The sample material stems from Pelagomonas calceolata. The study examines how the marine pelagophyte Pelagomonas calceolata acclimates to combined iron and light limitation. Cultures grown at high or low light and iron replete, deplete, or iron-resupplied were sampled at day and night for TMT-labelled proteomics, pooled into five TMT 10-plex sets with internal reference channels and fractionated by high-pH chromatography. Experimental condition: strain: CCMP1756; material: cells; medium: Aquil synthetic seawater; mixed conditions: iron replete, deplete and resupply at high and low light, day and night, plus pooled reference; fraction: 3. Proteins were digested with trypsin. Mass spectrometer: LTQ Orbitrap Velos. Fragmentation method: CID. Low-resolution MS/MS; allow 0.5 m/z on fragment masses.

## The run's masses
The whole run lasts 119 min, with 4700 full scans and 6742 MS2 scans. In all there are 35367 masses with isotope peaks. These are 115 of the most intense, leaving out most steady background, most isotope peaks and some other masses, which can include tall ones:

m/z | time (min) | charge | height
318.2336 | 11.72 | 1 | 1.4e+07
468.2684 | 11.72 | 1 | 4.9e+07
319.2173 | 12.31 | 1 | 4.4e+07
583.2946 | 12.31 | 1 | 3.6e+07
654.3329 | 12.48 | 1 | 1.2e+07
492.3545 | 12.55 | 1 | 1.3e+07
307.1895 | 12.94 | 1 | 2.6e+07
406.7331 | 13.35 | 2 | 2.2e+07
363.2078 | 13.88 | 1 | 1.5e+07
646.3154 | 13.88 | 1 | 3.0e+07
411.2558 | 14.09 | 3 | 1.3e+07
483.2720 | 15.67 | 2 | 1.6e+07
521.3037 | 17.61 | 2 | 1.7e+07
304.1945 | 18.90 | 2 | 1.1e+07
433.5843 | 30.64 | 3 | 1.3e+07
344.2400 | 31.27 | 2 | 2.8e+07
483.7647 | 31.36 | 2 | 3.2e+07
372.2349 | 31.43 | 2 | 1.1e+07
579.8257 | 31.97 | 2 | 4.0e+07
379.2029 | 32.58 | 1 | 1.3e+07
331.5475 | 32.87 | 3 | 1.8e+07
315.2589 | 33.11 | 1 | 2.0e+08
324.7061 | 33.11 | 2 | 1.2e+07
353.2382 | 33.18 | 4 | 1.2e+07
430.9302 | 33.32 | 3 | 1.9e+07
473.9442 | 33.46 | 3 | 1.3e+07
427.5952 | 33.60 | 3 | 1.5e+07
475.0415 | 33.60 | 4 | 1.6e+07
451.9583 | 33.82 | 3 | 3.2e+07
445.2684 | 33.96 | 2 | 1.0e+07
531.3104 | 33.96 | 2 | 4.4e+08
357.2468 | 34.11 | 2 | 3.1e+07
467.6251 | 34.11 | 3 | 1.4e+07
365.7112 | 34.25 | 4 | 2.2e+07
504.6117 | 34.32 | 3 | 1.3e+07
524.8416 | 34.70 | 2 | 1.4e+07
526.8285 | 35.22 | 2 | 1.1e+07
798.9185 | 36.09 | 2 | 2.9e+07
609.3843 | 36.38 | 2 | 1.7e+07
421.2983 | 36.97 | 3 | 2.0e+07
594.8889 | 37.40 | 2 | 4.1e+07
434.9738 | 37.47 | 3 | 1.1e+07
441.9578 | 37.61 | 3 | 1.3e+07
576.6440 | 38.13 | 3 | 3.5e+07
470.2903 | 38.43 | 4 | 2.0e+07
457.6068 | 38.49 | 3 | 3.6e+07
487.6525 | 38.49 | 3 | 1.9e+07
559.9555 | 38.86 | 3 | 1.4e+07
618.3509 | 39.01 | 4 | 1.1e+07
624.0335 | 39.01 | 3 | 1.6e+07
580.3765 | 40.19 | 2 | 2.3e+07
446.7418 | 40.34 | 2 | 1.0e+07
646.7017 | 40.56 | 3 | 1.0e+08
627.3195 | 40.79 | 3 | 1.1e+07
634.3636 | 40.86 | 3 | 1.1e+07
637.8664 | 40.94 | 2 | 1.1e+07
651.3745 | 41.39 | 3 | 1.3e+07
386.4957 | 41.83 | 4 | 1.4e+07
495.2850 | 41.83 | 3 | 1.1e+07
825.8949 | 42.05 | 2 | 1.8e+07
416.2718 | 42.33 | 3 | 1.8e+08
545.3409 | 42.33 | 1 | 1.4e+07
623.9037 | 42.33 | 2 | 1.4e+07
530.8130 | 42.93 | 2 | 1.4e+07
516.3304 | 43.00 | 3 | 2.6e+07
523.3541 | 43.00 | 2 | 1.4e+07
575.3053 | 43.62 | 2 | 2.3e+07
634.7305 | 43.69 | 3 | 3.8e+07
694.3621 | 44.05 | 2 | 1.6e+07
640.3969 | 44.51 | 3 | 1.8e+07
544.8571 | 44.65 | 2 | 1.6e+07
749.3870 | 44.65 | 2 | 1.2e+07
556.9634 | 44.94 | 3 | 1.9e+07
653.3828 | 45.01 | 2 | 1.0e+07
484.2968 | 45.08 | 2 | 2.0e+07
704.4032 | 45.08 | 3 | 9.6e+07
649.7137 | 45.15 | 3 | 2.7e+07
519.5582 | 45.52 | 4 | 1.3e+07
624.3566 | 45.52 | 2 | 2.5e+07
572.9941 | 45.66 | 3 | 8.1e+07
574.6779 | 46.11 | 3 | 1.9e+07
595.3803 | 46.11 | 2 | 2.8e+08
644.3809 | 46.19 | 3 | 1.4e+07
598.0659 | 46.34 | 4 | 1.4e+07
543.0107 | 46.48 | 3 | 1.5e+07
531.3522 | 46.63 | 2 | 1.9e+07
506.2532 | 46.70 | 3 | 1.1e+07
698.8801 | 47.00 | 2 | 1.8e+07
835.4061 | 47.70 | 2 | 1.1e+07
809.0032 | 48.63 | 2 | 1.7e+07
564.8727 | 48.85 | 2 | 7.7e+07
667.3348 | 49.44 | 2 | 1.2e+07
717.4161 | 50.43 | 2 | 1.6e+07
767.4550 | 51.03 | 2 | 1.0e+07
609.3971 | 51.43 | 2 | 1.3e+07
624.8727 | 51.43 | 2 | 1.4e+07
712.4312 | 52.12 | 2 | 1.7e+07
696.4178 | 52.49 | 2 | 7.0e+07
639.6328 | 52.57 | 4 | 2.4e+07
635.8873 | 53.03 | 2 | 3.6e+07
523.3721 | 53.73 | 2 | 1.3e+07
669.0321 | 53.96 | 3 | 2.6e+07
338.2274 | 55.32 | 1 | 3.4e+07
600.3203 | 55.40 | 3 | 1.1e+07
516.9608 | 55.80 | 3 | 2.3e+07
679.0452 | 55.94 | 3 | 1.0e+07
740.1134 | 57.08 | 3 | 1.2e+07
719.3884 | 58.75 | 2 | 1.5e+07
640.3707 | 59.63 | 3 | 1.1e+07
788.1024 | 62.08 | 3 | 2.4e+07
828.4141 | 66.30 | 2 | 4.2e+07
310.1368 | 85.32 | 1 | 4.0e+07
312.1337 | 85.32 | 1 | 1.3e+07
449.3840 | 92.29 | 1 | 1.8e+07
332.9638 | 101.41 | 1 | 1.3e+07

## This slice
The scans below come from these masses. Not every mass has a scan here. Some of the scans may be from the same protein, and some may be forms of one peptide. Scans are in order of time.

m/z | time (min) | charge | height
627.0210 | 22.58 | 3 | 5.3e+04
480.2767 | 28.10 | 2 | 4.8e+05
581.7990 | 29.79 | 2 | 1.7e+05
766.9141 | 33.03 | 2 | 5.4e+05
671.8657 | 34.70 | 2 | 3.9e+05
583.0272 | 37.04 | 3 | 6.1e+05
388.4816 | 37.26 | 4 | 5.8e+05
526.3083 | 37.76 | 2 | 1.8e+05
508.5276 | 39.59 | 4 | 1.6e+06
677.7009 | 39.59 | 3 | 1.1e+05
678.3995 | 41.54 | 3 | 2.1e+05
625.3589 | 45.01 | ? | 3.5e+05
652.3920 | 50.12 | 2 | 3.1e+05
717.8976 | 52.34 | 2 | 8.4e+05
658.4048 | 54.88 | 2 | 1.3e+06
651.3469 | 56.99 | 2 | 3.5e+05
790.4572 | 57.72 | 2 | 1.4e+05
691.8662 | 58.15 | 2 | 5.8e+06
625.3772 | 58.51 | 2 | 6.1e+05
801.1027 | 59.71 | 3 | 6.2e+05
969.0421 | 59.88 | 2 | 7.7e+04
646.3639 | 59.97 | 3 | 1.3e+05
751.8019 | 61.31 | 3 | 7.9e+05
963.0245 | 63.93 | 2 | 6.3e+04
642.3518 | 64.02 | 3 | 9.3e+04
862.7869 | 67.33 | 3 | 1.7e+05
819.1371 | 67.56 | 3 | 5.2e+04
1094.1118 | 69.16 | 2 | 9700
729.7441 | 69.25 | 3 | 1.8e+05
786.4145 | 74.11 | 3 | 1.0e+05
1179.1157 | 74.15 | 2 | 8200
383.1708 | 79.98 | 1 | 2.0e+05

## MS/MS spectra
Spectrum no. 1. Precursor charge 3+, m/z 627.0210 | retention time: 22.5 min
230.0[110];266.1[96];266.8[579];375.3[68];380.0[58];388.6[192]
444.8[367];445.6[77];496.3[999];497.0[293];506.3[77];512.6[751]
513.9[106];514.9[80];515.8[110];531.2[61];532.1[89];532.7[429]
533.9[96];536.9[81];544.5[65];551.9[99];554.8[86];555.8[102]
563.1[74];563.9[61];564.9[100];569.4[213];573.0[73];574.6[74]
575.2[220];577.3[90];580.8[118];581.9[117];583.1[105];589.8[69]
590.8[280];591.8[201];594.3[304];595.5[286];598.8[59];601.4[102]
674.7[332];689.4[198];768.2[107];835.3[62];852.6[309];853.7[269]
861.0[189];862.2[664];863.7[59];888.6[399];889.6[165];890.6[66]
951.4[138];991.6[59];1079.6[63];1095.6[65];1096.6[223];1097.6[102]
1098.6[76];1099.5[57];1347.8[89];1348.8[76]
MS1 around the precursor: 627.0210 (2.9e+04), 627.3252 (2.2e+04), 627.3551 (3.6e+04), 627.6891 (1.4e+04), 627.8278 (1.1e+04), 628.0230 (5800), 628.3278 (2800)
Best match: unidentified

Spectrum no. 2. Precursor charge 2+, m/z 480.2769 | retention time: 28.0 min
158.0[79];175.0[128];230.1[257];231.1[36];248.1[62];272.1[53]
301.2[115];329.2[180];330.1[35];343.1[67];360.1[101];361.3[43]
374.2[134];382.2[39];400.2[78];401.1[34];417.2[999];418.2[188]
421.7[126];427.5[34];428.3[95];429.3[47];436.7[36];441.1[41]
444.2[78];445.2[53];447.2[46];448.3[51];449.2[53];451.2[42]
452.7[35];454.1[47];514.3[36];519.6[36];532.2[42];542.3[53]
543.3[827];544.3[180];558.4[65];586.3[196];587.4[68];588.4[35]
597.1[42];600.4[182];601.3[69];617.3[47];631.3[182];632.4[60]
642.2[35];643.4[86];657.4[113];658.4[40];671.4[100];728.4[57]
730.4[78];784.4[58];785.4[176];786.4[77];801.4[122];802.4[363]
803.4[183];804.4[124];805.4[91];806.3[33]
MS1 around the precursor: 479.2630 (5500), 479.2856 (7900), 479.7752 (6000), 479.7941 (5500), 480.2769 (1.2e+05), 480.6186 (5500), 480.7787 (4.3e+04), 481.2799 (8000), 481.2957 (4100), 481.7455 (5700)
Best match: [TMT6plex]-VVDGAGGR
Confidence: 99%
Peak annotations:
y1: 175.0
y3-NH3: 272.1
a1: 301.2
b1: 329.2
y4-NH3: 343.1
y4: 360.1
y5: 417.2
y5 M+1: 418.2
b2: 428.3
y6-H2O: 514.3
y6: 532.2
b3: 543.3
b3 M+1: 544.3
b4: 600.4
b4 M+1: 601.3
y7: 631.3
y7 M+1: 632.4
a5: 643.4
b5: 671.4
b6: 728.4
b7: 785.4
b7 M+1: 786.4

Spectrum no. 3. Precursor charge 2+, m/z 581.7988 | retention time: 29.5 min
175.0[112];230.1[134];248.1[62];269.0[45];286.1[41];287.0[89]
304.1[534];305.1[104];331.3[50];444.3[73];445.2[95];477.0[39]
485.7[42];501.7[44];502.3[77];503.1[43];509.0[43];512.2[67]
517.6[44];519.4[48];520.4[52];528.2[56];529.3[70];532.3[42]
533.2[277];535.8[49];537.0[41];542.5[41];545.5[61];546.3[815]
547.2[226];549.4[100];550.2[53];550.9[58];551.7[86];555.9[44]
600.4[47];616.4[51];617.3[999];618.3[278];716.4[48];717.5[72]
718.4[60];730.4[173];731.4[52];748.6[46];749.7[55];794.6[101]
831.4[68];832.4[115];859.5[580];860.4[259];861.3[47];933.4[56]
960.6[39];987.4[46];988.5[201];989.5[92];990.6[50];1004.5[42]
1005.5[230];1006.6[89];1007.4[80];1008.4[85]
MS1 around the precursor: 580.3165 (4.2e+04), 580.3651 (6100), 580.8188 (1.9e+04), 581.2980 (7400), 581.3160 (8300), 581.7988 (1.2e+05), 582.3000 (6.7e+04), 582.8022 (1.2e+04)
Best match: [TMT6plex]-TNGDLEER
Confidence: 99%
Peak annotations:
y1: 175.0
y2-H2O: 286.1
y2-NH3: 287.0
y2: 304.1
b2: 445.2
b3: 502.3
y4-H2O: 528.2
y4: 546.3
y4 M+1: 547.2
b4: 617.3
b4 M+1: 618.3
b5: 730.4
b5 M+1: 731.4
y7: 832.4
b6: 859.5
b6 M+1: 860.4
b7: 988.5
b7 M+1: 989.5

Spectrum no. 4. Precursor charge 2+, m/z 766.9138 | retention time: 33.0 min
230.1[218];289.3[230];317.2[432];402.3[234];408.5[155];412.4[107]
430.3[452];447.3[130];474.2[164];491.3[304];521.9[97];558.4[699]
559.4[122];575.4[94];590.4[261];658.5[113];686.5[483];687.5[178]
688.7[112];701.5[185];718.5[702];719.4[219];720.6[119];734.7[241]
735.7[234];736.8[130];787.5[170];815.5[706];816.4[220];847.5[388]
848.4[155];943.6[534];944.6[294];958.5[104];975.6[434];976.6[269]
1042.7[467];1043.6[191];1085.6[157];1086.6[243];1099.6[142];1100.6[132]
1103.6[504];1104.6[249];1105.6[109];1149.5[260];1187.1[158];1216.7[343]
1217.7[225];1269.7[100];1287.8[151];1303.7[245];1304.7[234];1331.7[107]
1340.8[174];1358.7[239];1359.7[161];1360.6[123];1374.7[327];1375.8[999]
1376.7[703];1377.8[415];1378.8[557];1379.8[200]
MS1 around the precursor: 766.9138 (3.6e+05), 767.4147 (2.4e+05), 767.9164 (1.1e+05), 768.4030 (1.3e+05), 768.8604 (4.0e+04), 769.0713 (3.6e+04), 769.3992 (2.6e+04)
Best match: [TMT6plex]-SIQQEQVGSTAR
Confidence: 99%
Peak annotations:
a1: 289.3
b1: 317.2
a2: 402.3
b2-H2O: 412.4
b2: 430.3
y5-NH3: 474.2
y5: 491.3
b3: 558.4
b3 M+1: 559.4
y6: 590.4
a4: 658.5
b4: 686.5
b4 M+1: 687.5
y7-NH3: 701.5
y7: 718.5
y7 M+1: 719.4
a5: 787.5
b5: 815.5
b5 M+1: 816.4
y8: 847.5
y8 M+1: 848.4
b6: 943.6
b6 M+1: 944.6
y9: 975.6
y9 M+1: 976.6
b7: 1042.7
b7 M+1: 1043.6
y10-H2O: 1085.6
y10-NH3: 1086.6
b8: 1099.6
y10: 1103.6
y10 M+1: 1104.6
y11: 1216.7
y11 M+1: 1217.7
b10-H2O: 1269.7
b10: 1287.8
b11-H2O: 1340.8
b11: 1358.7
b11 M+1: 1359.7

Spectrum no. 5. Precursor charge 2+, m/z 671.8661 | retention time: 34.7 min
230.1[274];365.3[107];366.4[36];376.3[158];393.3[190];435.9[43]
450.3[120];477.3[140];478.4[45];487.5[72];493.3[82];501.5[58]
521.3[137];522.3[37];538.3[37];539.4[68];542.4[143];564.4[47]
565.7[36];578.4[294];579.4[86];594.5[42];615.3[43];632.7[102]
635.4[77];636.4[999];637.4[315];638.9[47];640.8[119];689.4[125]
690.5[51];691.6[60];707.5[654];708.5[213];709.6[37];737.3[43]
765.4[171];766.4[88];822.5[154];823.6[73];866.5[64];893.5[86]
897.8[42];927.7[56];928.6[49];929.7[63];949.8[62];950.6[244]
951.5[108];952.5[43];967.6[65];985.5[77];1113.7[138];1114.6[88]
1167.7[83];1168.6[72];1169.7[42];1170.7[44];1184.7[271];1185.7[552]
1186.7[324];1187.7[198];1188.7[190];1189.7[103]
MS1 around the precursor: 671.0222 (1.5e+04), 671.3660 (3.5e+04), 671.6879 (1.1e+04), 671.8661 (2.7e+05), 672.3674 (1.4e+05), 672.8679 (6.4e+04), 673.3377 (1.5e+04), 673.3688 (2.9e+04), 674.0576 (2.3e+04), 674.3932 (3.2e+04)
Best match: [TMT6plex]-YGADETTK[TMT6plex]
Confidence: 99%
Peak annotations:
a1: 365.3
y1: 376.3
b1: 393.3
b2: 450.3
y2: 477.3
y2 M+1: 478.4
a3: 493.3
b3: 521.3
b3 M+1: 522.3
y3: 578.4
y3 M+1: 579.4
b4: 636.4
b4 M+1: 637.4
y4-H2O: 689.4
y4-H2O M+1: 690.5
y4: 707.5
y4 M+1: 708.5
b5: 765.4
b5 M+1: 766.4
y5: 822.5
y5 M+1: 823.6
b6: 866.5
y6: 893.5
y7: 950.6
y7 M+1: 951.5
b7: 967.6

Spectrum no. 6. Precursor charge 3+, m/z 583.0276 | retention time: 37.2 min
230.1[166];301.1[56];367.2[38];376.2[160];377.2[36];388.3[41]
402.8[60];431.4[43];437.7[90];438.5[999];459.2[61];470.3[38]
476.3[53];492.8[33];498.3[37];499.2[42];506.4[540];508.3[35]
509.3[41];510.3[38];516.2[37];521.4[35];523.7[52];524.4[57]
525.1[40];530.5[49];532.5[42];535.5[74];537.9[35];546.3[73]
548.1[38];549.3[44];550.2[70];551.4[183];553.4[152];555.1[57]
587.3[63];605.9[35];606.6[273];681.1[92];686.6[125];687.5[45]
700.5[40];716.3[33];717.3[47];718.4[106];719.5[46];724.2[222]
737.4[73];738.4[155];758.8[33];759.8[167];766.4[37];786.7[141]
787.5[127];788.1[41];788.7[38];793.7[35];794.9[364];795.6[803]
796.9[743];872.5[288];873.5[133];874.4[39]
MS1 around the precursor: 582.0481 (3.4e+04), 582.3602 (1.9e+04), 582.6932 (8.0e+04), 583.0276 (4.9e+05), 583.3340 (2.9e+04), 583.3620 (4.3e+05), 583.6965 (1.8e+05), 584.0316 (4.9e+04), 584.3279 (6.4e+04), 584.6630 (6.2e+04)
Best match: [TMT6plex]-ASAQLGDAAK[TMT6plex]K[TMT6plex]
Confidence: 99%
Peak annotations:
b3(2+): 230.1
b1: 301.1
y1: 376.2
y1 M+1: 377.2
b2: 388.3
y4(2+): 438.5
b3: 459.2
y6(2+): 524.4
b4: 587.3
b10(2+): 686.6
b5: 700.5
y10(2+): 724.2
y3-H2O: 786.7
b7: 872.5
b7 M+1: 873.5

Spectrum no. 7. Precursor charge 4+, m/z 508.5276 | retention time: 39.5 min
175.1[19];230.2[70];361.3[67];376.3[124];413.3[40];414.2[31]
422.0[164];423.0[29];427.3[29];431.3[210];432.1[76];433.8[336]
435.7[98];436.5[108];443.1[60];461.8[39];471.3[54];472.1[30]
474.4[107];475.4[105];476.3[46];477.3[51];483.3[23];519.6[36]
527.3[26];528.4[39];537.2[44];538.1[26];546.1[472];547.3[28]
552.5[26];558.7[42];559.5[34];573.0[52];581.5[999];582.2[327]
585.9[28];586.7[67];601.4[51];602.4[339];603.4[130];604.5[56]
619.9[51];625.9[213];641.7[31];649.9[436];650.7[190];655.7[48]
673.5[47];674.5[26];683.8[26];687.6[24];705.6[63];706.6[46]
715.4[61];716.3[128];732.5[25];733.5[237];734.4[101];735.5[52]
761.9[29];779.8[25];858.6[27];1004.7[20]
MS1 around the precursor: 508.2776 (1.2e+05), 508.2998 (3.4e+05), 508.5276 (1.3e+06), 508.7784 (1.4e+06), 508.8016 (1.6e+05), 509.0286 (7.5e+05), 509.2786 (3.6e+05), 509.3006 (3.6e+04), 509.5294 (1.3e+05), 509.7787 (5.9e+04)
Best match: [TMT6plex]-MLQMHANDRTEVK[TMT6plex]
Confidence: 99%
Peak annotations:
b1: 361.3
y1: 376.3
y5(2+): 431.3
y9(3+): 433.8
b5(2+): 435.7
b2: 474.4
y2: 475.4
b7(2+): 528.4
y7(2+): 546.1
y8(2+): 581.5
b8(2+): 585.9
b3: 602.4
b3 M+1: 603.4
y9(2+): 649.9
b4: 733.5
b4 M+1: 734.4

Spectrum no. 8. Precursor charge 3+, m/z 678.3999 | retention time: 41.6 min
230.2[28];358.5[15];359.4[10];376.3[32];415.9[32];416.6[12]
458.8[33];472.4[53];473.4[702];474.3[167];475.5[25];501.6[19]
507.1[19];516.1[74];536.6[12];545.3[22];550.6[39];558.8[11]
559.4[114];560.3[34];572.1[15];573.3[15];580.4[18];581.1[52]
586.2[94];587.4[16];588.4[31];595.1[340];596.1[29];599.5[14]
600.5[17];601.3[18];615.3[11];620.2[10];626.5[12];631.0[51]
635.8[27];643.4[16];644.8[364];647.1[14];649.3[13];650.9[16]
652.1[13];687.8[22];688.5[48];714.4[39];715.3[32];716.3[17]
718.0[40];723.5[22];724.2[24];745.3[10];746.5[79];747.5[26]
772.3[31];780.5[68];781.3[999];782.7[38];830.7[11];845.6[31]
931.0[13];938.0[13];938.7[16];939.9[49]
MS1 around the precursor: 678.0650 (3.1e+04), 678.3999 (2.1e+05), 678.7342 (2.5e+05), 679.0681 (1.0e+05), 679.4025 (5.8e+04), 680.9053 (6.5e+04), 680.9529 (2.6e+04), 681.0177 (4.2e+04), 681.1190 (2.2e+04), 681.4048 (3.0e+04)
Best match: [TMT6plex]-K[TMT6plex]ENLSSAVSADPK[TMT6plex]
Confidence: 99%
Peak annotations:
y1: 376.3
b3(2+): 415.9
y7(2+): 458.8
b4(2+): 472.4
y2: 473.4
y2 M+1: 474.3
b6(2+) or a1: 559.4
b7-H2O(2+): 586.2
y3: 588.4
b7(2+): 595.1
b8(2+): 644.8
b10(2+): 723.5
y5: 746.5
y5 M+1: 747.5
b11(2+): 781.3
y6: 845.6

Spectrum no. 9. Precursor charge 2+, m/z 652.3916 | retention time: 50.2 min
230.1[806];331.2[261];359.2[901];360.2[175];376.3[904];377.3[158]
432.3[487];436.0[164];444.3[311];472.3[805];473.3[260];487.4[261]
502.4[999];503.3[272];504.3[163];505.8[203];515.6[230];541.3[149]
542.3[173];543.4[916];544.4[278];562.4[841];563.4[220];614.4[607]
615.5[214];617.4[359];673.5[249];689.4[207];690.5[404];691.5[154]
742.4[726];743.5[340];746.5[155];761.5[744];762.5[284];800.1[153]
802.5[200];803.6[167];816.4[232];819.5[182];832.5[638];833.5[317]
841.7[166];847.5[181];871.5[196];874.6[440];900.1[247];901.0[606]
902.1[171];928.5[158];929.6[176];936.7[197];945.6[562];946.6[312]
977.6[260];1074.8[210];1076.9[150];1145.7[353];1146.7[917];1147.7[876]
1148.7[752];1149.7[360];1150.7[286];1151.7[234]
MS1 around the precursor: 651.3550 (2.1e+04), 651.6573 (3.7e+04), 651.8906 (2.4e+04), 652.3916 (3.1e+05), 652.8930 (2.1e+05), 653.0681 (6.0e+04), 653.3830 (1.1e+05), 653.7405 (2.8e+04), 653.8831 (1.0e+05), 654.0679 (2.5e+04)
Best match: [TMT6plex]-ELAAQWK[TMT6plex]
Confidence: 99%
Peak annotations:
a1: 331.2
b1: 359.2
b1 M+1: 360.2
y1: 376.3
y1 M+1: 377.3
a2: 444.3
b2: 472.3
b2 M+1: 473.3
b3: 543.4
y2: 562.4
y2 M+1: 563.4
b4: 614.4
b4 M+1: 615.5
y3-NH3: 673.5
y3: 690.5
y3 M+1: 691.5
b5: 742.4
b5 M+1: 743.5
y4: 761.5
y4 M+1: 762.5
y5: 832.5
y5 M+1: 833.5
b6: 928.5
y6: 945.6
y6 M+1: 946.6

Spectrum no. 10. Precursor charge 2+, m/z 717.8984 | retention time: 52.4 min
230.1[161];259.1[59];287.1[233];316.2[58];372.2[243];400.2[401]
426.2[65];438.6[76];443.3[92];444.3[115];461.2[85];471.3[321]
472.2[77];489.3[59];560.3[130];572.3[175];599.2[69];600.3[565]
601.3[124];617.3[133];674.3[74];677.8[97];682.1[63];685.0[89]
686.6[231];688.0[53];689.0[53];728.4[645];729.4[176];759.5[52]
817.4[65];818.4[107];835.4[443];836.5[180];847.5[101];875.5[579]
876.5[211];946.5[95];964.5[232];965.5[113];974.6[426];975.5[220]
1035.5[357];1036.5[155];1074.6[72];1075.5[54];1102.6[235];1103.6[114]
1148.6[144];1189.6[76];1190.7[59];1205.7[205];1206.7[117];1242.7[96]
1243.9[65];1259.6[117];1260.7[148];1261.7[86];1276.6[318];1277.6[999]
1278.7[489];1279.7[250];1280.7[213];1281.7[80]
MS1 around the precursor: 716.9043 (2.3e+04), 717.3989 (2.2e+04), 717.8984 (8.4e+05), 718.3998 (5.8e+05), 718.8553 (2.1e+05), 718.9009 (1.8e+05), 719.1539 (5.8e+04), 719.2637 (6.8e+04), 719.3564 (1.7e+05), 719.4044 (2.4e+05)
Best match: [TMT6plex]-GLAEQFVQSAR
Confidence: 99%
Peak annotations:
a1: 259.1
b1: 287.1
y3-NH3: 316.2
a2: 372.2
b2: 400.2
a3 or y4-H2O: 443.3
y4-NH3: 444.3
y4: 461.2
b3: 471.3
b3 M+1: 472.2
y5: 560.3
a4: 572.3
b4: 600.3
b4 M+1: 601.3
b5: 728.4
b5 M+1: 729.4
y7-H2O: 817.4
y7-NH3: 818.4
y7: 835.4
y7 M+1: 836.5
b6: 875.5
b6 M+1: 876.5
a7 or y8-H2O: 946.5
y8: 964.5
y8 M+1: 965.5
b7: 974.6
b7 M+1: 975.5
y9: 1035.5
y9 M+1: 1036.5
a8: 1074.6
b8: 1102.6
b8 M+1: 1103.6
y10: 1148.6
b9: 1189.6
b9 M+1: 1190.7
b10-H2O: 1242.7
b10-H2O M+1: 1243.9
b10: 1260.7
b10 M+1: 1261.7

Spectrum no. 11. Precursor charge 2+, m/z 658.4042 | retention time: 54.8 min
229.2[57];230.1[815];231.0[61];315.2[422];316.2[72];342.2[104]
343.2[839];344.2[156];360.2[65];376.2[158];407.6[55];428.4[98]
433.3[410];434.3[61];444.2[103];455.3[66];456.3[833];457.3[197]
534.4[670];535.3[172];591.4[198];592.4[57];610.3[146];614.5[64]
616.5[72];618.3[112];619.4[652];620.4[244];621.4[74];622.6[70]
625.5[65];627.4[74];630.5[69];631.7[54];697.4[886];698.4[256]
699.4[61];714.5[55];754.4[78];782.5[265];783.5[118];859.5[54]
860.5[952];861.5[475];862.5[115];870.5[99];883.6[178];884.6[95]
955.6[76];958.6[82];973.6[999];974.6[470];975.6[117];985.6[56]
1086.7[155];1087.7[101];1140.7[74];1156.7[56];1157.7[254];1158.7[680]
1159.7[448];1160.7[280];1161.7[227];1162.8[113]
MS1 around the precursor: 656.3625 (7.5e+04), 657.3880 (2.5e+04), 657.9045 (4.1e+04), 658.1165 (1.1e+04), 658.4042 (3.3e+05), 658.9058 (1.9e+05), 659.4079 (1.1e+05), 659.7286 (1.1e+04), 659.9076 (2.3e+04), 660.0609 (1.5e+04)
Best match: [TMT6plex]-ILYYTGK[TMT6plex]
Confidence: 99%
Peak annotations:
a1: 315.2
b1: 343.2
y1: 376.2
a2: 428.4
y2: 433.3
y2 M+1: 434.3
b2: 456.3
b2 M+1: 457.3
y3: 534.4
y3 M+1: 535.3
a3: 591.4
b3: 619.4
b3 M+1: 620.4
y4: 697.4
y4 M+1: 698.4
a4: 754.4
b4: 782.5
b4 M+1: 783.5
y5: 860.5
y5 M+1: 861.5
b5: 883.6
b5 M+1: 884.6
y6-H2O: 955.6
y6: 973.6
y6 M+1: 974.6

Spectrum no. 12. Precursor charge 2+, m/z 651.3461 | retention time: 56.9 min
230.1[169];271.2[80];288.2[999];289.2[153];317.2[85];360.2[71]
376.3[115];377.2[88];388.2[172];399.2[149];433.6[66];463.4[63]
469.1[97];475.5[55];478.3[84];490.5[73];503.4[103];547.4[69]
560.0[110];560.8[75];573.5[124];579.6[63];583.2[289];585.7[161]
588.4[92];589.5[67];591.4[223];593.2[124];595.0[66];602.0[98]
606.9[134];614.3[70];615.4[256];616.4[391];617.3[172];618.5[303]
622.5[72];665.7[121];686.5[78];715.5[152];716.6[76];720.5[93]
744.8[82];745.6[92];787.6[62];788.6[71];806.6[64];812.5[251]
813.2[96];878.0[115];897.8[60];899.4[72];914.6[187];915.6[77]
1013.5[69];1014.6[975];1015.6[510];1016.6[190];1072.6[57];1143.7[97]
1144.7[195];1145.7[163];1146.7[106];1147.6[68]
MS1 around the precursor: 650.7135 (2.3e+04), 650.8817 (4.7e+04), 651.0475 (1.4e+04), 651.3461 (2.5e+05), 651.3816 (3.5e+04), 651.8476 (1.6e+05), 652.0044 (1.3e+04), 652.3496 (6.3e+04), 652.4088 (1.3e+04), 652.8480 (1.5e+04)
Best match: [TMT6plex]-SAPMPWDIR
Confidence: 75%
Also possible: other (confidence 25%)
Peak annotations:
y2-NH3: 271.2
y2: 288.2
b1: 317.2
a2: 360.2
b2: 388.2
b4: 616.4
b4 M+1: 617.3
y5: 686.5
b6: 899.4
y7: 914.6
y7 M+1: 915.6
b7: 1014.6
b7 M+1: 1015.6

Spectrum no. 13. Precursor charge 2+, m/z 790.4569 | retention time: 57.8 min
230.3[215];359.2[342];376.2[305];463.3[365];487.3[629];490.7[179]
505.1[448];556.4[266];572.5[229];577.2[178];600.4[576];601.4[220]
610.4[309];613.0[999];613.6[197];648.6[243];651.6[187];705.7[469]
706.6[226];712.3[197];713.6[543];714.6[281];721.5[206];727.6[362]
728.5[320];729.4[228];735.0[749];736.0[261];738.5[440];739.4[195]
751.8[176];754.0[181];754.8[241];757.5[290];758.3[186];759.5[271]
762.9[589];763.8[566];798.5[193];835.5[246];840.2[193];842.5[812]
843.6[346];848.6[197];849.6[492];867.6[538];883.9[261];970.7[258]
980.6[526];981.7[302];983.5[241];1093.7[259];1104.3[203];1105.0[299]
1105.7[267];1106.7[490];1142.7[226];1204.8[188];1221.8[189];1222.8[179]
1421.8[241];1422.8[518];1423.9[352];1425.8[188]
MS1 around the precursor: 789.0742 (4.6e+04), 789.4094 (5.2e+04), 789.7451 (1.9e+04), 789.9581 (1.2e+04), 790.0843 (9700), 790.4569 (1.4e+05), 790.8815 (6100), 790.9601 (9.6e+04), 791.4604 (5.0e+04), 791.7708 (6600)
Best match: [TMT6plex]-EQILEQFSK[TMT6plex]
Confidence: 99%
Peak annotations:
b1: 359.2
y1: 376.2
y2: 463.3
b2: 487.3
y6(2+): 490.7
a3: 572.5
b3: 600.4
b3 M+1: 601.4
y3: 610.4
b4: 713.6
b4 M+1: 714.6
y4-NH3: 721.5
y4: 738.5
y4 M+1: 739.4
b5: 842.5
b5 M+1: 843.6
y5: 867.6
b6: 970.7
y6: 980.6
y6 M+1: 981.7
y7: 1093.7
b8: 1204.8
y8: 1221.8
y8 M+1: 1222.8

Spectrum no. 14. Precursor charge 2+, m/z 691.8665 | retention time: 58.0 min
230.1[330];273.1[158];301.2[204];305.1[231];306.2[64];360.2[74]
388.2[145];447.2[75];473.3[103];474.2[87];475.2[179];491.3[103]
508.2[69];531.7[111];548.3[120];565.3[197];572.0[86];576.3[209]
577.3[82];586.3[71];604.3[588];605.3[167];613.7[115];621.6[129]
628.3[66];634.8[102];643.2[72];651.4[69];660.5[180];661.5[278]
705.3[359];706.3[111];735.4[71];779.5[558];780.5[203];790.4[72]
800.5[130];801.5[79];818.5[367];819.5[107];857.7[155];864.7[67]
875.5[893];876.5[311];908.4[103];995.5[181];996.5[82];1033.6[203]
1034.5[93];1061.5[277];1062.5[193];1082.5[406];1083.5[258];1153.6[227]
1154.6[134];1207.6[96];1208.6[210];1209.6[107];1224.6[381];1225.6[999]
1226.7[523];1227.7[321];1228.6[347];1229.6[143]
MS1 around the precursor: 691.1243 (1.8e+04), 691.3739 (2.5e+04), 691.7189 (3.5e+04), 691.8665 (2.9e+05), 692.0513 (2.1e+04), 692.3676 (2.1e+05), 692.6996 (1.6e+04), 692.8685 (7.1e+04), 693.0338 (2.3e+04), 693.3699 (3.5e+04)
Best match: [TMT6plex]-ASSETLGWFR
Confidence: 99%
Peak annotations:
a1: 273.1
b1: 301.2
y2-NH3: 305.1
a2: 360.2
b2: 388.2
a3: 447.2
b3: 475.2
y3-NH3: 491.3
y3: 508.2
y4-NH3: 548.3
y4: 565.3
a4: 576.3
b4-H2O: 586.3
b4: 604.3
b4 M+1: 605.3
b5: 705.3
b5 M+1: 706.3
y6: 779.5
y6 M+1: 780.5
a6: 790.4
b6-H2O: 800.5
b6-H2O M+1: 801.5
b6: 818.5
b6 M+1: 819.5
b7: 875.5
b7 M+1: 876.5
y7: 908.4
y8: 995.5
y8 M+1: 996.5
a8: 1033.6
b8: 1061.5
b8 M+1: 1062.5
y9: 1082.5
y9 M+1: 1083.5
b9: 1208.6
b9 M+1: 1209.6

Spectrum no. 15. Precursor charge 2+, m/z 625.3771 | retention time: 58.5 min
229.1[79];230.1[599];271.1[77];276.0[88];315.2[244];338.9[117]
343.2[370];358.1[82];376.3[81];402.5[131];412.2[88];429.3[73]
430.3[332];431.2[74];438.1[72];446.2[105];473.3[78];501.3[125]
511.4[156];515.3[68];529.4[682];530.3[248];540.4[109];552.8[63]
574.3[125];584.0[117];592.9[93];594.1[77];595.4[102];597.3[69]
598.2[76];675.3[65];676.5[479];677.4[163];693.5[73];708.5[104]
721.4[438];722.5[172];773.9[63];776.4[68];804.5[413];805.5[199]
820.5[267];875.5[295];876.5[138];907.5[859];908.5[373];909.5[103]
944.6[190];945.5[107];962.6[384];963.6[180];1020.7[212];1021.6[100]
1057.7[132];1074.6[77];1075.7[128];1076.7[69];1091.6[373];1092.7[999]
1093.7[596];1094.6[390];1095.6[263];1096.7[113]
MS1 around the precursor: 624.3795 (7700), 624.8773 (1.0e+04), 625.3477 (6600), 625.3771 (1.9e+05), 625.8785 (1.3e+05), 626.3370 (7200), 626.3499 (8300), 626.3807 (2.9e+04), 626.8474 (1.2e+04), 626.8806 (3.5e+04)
Best match: [TMT6plex]-LSVFQASLR
Confidence: 99%
Peak annotations:
y2-NH3: 271.1
a1: 315.2
b1: 343.2
y3-NH3: 358.1
y4-NH3: 429.3
b2: 430.3
b2 M+1: 431.2
y4: 446.2
a3: 501.3
b3-H2O: 511.4
b3: 529.4
b3 M+1: 530.3
y5: 574.3
b4: 676.5
b4 M+1: 677.4
y6: 721.4
y6 M+1: 722.5
b5: 804.5
b5 M+1: 805.5
y7: 820.5
b6: 875.5
b6 M+1: 876.5
y8: 907.5
y8 M+1: 908.5
b7-H2O: 944.6
b7: 962.6
b7 M+1: 963.6
b8-H2O: 1057.7
b8: 1075.7
b8 M+1: 1076.7

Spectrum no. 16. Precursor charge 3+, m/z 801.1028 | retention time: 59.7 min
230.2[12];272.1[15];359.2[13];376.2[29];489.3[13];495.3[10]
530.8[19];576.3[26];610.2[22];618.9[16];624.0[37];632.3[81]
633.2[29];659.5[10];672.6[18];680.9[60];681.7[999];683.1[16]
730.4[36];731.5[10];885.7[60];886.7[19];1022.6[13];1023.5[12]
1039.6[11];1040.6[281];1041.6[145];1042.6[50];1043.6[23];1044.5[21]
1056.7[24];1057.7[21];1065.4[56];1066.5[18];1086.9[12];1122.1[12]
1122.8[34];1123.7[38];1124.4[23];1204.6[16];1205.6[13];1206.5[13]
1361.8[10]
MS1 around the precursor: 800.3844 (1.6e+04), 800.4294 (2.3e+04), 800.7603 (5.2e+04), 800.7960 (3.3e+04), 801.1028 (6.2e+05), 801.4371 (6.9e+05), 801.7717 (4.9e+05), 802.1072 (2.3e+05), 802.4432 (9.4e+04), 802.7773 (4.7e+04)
Best match: [TMT6plex]-ETGDK[TMT6plex]AWDPYGFSLK[TMT6plex]
Confidence: 99%
Peak annotations:
y1: 376.2
y3: 576.3
b7(2+): 624.0
b4: 632.3
b4 M+1: 633.2
b8(2+): 681.7
y11(2+): 885.7
y7: 1040.6
y7 M+1: 1041.6
b8: 1361.8

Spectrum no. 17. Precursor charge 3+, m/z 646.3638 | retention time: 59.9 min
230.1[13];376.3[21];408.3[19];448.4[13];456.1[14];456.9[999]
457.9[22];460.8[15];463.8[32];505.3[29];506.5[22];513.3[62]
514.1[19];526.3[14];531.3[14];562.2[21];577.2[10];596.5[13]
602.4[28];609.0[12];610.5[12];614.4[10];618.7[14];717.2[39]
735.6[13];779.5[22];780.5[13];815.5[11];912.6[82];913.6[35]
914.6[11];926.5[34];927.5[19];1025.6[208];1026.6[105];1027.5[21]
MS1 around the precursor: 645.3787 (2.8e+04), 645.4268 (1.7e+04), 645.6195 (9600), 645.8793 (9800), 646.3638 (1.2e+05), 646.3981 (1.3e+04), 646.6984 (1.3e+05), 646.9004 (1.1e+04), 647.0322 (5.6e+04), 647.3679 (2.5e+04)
Best match: [TMT6plex]-LASYDFVPPNVEK[TMT6plex]
Confidence: 98%
Peak annotations:
y1: 376.3
y6(2+): 456.9
b6(2+): 463.8
y2: 505.3
b7(2+): 513.3
b11(2+): 717.2
b5: 779.5
b5 M+1: 780.5
y6: 912.6
y6 M+1: 913.6
b6: 926.5
b6 M+1: 927.5
b7: 1025.6
b7 M+1: 1026.6

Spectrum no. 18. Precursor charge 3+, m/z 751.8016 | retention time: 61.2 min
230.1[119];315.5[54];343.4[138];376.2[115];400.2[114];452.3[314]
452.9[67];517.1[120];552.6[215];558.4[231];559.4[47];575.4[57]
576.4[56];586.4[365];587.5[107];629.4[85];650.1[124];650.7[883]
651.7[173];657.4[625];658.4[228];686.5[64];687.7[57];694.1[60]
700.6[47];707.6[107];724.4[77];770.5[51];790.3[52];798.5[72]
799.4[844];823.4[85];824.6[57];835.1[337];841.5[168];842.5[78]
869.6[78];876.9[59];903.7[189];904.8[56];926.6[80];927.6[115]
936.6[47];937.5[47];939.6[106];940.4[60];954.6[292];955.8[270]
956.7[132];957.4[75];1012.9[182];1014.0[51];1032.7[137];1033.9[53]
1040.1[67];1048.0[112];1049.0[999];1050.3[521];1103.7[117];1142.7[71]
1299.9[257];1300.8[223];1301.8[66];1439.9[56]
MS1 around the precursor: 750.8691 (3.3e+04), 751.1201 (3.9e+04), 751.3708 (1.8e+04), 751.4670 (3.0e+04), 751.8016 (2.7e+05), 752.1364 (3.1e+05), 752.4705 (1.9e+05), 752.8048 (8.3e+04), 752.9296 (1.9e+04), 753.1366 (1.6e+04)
Best match: [TMT6plex]-LGWAPSIPVAEGLK[TMT6plex]K[TMT6plex]
Confidence: 99%
Peak annotations:
b1: 343.4
y1: 376.2
b2: 400.2
y4(2+): 452.3
y5(2+): 517.1
y6(2+): 552.6
a3: 558.4
b3: 586.4
b3 M+1: 587.5
a4: 629.4
y8(2+): 650.7
b4: 657.4
b4 M+1: 658.4
y11(2+): 799.4
b6-H2O: 823.4
b6-H2O M+1: 824.6
b6: 841.5
b6 M+1: 842.5
y4: 903.7
y4 M+1: 904.8
a7: 926.6
y13(2+): 927.6
b7-H2O: 936.6
b14(2+): 939.6
b7: 954.6
y5: 1032.7
y5 M+1: 1033.9
y6: 1103.7
y8: 1299.9
y8 M+1: 1300.8

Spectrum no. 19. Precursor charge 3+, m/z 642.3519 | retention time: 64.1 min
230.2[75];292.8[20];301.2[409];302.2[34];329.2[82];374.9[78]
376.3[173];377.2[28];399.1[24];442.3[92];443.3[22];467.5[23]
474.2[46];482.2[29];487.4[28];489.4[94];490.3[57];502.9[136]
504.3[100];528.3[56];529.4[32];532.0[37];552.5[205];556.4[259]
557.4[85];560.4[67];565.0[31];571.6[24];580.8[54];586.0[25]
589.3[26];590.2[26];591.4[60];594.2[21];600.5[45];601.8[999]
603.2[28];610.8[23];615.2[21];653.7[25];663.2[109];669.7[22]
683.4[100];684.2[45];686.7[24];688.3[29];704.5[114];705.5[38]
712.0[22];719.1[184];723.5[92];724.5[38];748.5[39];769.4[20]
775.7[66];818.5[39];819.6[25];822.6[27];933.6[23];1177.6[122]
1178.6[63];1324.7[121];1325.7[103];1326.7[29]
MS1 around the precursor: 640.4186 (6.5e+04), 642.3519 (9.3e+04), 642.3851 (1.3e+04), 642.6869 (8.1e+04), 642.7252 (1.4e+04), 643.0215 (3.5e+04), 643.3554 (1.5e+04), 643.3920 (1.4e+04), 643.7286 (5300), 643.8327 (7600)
Best match: [TMT6plex]-LFTINDEDFPQK[TMT6plex]
Confidence: 99%
Peak annotations:
y3(2+): 301.2
y4(2+): 374.9
y1: 376.3
y1 M+1: 377.2
y2-NH3: 487.4
y2: 504.3
b7(2+): 532.0
b8(2+): 589.3
b3: 591.4
b9(2+): 663.2
b4: 704.5
b4 M+1: 705.5
y4: 748.5
b5: 818.5
b5 M+1: 819.6
b6: 933.6
b8: 1177.6
b8 M+1: 1178.6
b9: 1324.7
b9 M+1: 1325.7

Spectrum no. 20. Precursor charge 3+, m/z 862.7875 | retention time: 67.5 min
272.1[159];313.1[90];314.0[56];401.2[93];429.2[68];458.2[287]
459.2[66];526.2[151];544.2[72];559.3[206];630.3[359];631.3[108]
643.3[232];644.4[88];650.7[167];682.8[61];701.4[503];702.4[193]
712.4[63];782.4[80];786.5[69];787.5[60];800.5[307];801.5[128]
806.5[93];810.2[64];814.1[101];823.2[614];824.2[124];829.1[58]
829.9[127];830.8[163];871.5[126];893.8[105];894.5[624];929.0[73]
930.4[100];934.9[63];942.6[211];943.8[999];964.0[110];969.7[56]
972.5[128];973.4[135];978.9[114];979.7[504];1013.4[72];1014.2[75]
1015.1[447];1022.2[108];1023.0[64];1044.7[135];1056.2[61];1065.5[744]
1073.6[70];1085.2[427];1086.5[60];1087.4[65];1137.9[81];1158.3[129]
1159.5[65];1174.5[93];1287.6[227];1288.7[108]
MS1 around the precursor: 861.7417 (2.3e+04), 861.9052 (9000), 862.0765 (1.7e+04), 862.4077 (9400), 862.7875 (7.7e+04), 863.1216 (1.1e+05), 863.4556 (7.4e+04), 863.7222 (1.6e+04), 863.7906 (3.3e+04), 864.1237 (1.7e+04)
Best match: [Acetyl]-SALTEVSEADELK[TMT6plex]AAVAATGEPR
Confidence: 99%
Peak annotations:
y2: 272.1
y3: 401.2
y4: 458.2
y4 M+1: 459.2
b5-H2O: 526.2
b5: 544.2
y5: 559.3
y6: 630.3
y6 M+1: 631.3
b6: 643.3
y11(2+): 650.7
y7: 701.4
y7 M+1: 702.4
b7-H2O: 712.4
y8-H2O: 782.4
y8: 800.5
y8 M+1: 801.5
b13(2+): 823.2
y14(2+): 829.1
y9: 871.5
b15(2+): 894.5
y16(2+): 929.0
b9: 930.4
y10: 942.6
b16(2+): 943.8
y17-NH3(2+) or y17-H2O(2+): 964.0
y17(2+): 972.5
b17(2+): 978.9
y18(2+): 1022.2
b19-H2O(2+): 1056.2
b19(2+): 1065.5
y19(2+): 1086.5
b21(2+): 1158.3
b11: 1174.5
b12: 1287.6
b12 M+1: 1288.7

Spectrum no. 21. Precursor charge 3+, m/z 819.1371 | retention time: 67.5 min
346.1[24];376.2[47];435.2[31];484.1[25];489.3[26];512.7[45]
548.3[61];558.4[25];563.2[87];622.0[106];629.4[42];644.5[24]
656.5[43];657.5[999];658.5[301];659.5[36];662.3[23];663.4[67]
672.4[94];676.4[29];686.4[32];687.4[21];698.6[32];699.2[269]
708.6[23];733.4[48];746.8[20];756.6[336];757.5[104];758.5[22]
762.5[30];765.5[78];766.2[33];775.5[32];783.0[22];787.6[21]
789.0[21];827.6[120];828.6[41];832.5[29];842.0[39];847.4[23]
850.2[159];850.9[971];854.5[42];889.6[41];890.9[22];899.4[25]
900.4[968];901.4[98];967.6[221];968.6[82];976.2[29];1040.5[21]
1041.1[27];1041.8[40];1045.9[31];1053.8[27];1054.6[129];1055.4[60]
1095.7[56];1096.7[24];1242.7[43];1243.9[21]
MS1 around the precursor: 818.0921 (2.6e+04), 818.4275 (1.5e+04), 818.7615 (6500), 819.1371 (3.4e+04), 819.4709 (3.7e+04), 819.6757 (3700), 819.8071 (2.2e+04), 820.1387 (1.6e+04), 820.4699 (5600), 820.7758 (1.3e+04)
Best match: [TMT6plex]-AAADAGPAIGAFTADVAVPALK[TMT6plex]
Confidence: 99%
Peak annotations:
y2: 489.3
b11(2+): 548.3
b4: 558.4
b12(2+): 622.0
b5: 629.4
y4: 657.5
y4 M+1: 658.5
b6: 686.4
b14-H2O(2+): 699.2
y5: 756.6
y5 M+1: 757.5
y6: 827.6
y6 M+1: 828.6
b17(2+): 850.9
b8: 854.5
b18(2+): 900.4
b9: 967.6
b9 M+1: 968.6
y8: 1041.8
b12: 1242.7

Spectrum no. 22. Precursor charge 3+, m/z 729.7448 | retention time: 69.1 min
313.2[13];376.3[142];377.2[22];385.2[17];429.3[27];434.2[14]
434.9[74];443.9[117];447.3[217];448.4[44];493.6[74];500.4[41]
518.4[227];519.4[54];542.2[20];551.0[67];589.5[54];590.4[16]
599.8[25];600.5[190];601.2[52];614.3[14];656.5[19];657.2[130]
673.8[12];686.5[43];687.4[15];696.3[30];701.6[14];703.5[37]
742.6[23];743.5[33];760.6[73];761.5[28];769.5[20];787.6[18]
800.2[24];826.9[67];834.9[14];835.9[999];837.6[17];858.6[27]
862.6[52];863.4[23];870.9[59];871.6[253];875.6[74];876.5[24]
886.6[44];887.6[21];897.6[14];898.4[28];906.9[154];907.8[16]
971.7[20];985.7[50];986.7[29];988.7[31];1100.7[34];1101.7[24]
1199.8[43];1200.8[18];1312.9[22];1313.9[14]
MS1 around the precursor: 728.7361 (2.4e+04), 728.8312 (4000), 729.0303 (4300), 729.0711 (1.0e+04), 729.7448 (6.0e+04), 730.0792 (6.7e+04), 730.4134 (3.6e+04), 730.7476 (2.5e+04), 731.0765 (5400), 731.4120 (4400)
Best match: [TMT6plex]-AAGAWTVVDVIDGNAAAK[TMT6plex]
Confidence: 99%
Peak annotations:
y1: 376.3
y1 M+1: 377.2
b3: 429.3
b7(2+): 443.9
y2: 447.3
y2 M+1: 448.4
b4: 500.4
y3: 518.4
y3 M+1: 519.4
b9(2+): 551.0
y4: 589.5
y4 M+1: 590.4
b10(2+): 600.5
b11(2+): 657.2
y5: 703.5
y6: 760.6
y6 M+1: 761.5
b6: 787.6
b14(2+): 800.2
b15(2+): 835.9
y7: 875.6
y7 M+1: 876.5
b7: 886.6
b7 M+1: 887.6
b17(2+): 906.9
y8-NH3: 971.7
b8: 985.7
b8 M+1: 986.7
y8: 988.7
b9: 1100.7
b9 M+1: 1101.7
b10: 1199.8
b10 M+1: 1200.8
b11: 1312.9
b11 M+1: 1313.9

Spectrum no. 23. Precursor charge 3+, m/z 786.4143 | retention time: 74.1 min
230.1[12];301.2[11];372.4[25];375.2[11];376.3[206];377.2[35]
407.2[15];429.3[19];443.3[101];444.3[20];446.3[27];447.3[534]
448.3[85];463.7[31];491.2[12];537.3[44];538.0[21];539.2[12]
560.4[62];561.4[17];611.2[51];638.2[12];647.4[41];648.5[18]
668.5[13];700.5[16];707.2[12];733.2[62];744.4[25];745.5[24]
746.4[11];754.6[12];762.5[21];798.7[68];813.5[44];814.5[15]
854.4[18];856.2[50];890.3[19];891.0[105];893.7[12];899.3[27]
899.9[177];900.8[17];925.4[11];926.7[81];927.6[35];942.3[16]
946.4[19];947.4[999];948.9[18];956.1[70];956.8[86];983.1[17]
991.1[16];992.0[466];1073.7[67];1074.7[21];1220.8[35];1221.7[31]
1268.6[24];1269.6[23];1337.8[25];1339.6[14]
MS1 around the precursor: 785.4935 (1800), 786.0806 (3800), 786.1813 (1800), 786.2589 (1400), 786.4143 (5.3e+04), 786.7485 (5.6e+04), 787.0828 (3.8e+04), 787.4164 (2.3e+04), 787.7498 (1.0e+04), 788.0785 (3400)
Best match: [TMT6plex]-AAAPC[Carbamidomethyl]ILFFDEMDSIAK[TMT6plex]
Confidence: 99%
Peak annotations:
b2: 372.4
y1: 376.3
y1 M+1: 377.2
b3: 443.3
b3 M+1: 444.3
y2: 447.3
y2 M+1: 448.3
b8(2+): 537.3
y3: 560.4
y3 M+1: 561.4
y4: 647.4
y4 M+1: 648.5
b11(2+): 733.2
y5-H2O: 744.4
y5: 762.5
b6: 813.5
b6 M+1: 814.5
b14(2+): 899.9
b7: 926.7
b7 M+1: 927.6
b15-H2O(2+): 947.4
b15(2+): 956.1
b8: 1073.7
b8 M+1: 1074.7
b9: 1220.8
b9 M+1: 1221.7

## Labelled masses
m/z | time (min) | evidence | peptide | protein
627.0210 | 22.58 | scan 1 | unknown | -
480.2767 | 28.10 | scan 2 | [TMT6plex]-VVDGAGGR | VWFA domain-containing protein (A0A7S4E278)
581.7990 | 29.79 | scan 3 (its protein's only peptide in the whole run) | [TMT6plex]-TNGDLEER | Biogenesis factor required for ATP synthase 1-like C-terminal domain-containing protein (A0A8J2WZZ5) (rests on one peptide)
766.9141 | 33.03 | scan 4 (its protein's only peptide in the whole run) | [TMT6plex]-SIQQEQVGSTAR | Uncharacterized protein (A0A7S4E377) (rests on one peptide)
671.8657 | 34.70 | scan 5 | [TMT6plex]-YGADETTK[TMT6plex] | Uncharacterized protein (A0A7S4E8V5)
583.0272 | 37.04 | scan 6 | [TMT6plex]-ASAQLGDAAK[TMT6plex]K[TMT6plex] | Uncharacterized protein (A0A7S4E8V5)
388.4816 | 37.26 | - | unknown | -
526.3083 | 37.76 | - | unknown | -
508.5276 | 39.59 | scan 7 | [TMT6plex]-MLQMHANDRTEVK[TMT6plex] | Elongation factor G, mitochondrial (A0A7S4E6M3)
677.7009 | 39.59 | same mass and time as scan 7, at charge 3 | [TMT6plex]-MLQMHANDRTEVK[TMT6plex] | Elongation factor G, mitochondrial (A0A7S4E6M3)
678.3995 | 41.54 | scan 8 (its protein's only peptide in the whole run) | [TMT6plex]-K[TMT6plex]ENLSSAVSADPK[TMT6plex] | Transmembrane protein 107 (A0A8J2S4M7) (rests on one peptide)
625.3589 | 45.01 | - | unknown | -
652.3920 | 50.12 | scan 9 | [TMT6plex]-ELAAQWK[TMT6plex] | Flavodoxin-like domain-containing protein (A0A8J2SGK9)
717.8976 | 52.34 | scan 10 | [TMT6plex]-GLAEQFVQSAR | VWFA domain-containing protein (A0A7S4E278)
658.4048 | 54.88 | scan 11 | [TMT6plex]-ILYYTGK[TMT6plex] | Elongation factor G, mitochondrial (A0A7S4E6M3)
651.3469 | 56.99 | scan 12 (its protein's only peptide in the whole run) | [TMT6plex]-SAPMPWDIR (uncertain) | Uncharacterized protein (A0A7S3ZMB7), if the peptide is right (rests on one peptide)
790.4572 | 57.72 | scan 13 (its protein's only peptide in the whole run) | [TMT6plex]-EQILEQFSK[TMT6plex] | GTPase Era (A0A8J2WUV9) (rests on one peptide)
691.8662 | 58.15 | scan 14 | [TMT6plex]-ASSETLGWFR | Plastid light harvesting protein (A0A8J2STB0)
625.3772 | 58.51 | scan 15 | [TMT6plex]-LSVFQASLR | AAA+ ATPase domain-containing protein (A0A7S3ZZS0)
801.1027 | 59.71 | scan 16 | [TMT6plex]-ETGDK[TMT6plex]AWDPYGFSLK[TMT6plex] | Plastid light harvesting protein (A0A8J2STB0)
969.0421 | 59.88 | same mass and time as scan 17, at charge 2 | [TMT6plex]-LASYDFVPPNVEK[TMT6plex] | Elongation factor G, mitochondrial (A0A7S4E6M3)
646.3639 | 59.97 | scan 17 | [TMT6plex]-LASYDFVPPNVEK[TMT6plex] | Elongation factor G, mitochondrial (A0A7S4E6M3)
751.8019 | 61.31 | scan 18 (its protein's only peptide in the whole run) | [TMT6plex]-LGWAPSIPVAEGLK[TMT6plex]K[TMT6plex] | NAD-dependent epimerase/dehydratase domain-containing protein (A0A8J2X357) (rests on one peptide)
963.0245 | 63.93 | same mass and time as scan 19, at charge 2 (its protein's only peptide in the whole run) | [TMT6plex]-LFTINDEDFPQK[TMT6plex] | Uncharacterized protein (A0A8J2SUM4) (rests on one peptide)
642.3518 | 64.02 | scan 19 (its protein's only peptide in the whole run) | [TMT6plex]-LFTINDEDFPQK[TMT6plex] | Uncharacterized protein (A0A8J2SUM4) (rests on one peptide)
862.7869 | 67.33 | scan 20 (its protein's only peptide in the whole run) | [Acetyl]-SALTEVSEADELK[TMT6plex]AAVAATGEPR | Uncharacterized protein (A0A7S3ZYD5) (rests on one peptide)
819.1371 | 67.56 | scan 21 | [TMT6plex]-AAADAGPAIGAFTADVAVPALK[TMT6plex] | Uncharacterized protein (A0A7S4E8V5)
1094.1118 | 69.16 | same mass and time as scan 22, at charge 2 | [TMT6plex]-AAGAWTVVDVIDGNAAAK[TMT6plex] | Flavodoxin-like domain-containing protein (A0A8J2SGK9)
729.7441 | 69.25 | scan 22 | [TMT6plex]-AAGAWTVVDVIDGNAAAK[TMT6plex] | Flavodoxin-like domain-containing protein (A0A8J2SGK9)
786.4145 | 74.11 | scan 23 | [TMT6plex]-AAAPC[Carbamidomethyl]ILFFDEMDSIAK[TMT6plex] | AAA+ ATPase domain-containing protein (A0A7S3ZZS0)
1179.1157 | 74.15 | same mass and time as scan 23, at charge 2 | [TMT6plex]-AAAPC[Carbamidomethyl]ILFFDEMDSIAK[TMT6plex] | AAA+ ATPase domain-containing protein (A0A7S3ZZS0)
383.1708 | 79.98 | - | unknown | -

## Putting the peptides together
- Scans 2 and 10: 2 peptides of VWFA domain-containing protein (PCAL00307_LOCUS145, A0A7S4E278). These scans cover residues 55-65 and 88-95 of its 372 residues.
- Scans 5, 6 and 21: 3 peptides of Uncharacterized protein (PCAL00307_LOCUS12323, A0A7S4E8V5). These scans cover residues 530-540 and 552-581 of its 652 residues.
- Scans 7, 11 and 17: 3 peptides of Elongation factor G, mitochondrial (PCAL00307_LOCUS8119, A0A7S4E6M3). These scans cover residues 71-77, 406-418 and 725-737 of its 749 residues.
- Scans 9 and 22: 2 peptides of Flavodoxin-like domain-containing protein (PECAL_3P15340, A0A8J2SGK9). These scans cover residues 21-45 of its 219 residues.
- Scans 14 and 16: 2 peptides of Plastid light harvesting protein (PECAL_3P24530, A0A8J2STB0). These scans cover residues 40-64 of its 254 residues.
- Scans 15 and 23: 2 peptides of AAA+ ATPase domain-containing protein (PCAL00307_LOCUS14147, A0A7S3ZZS0). These scans cover residues 673-689 and 757-765 of its 892 residues.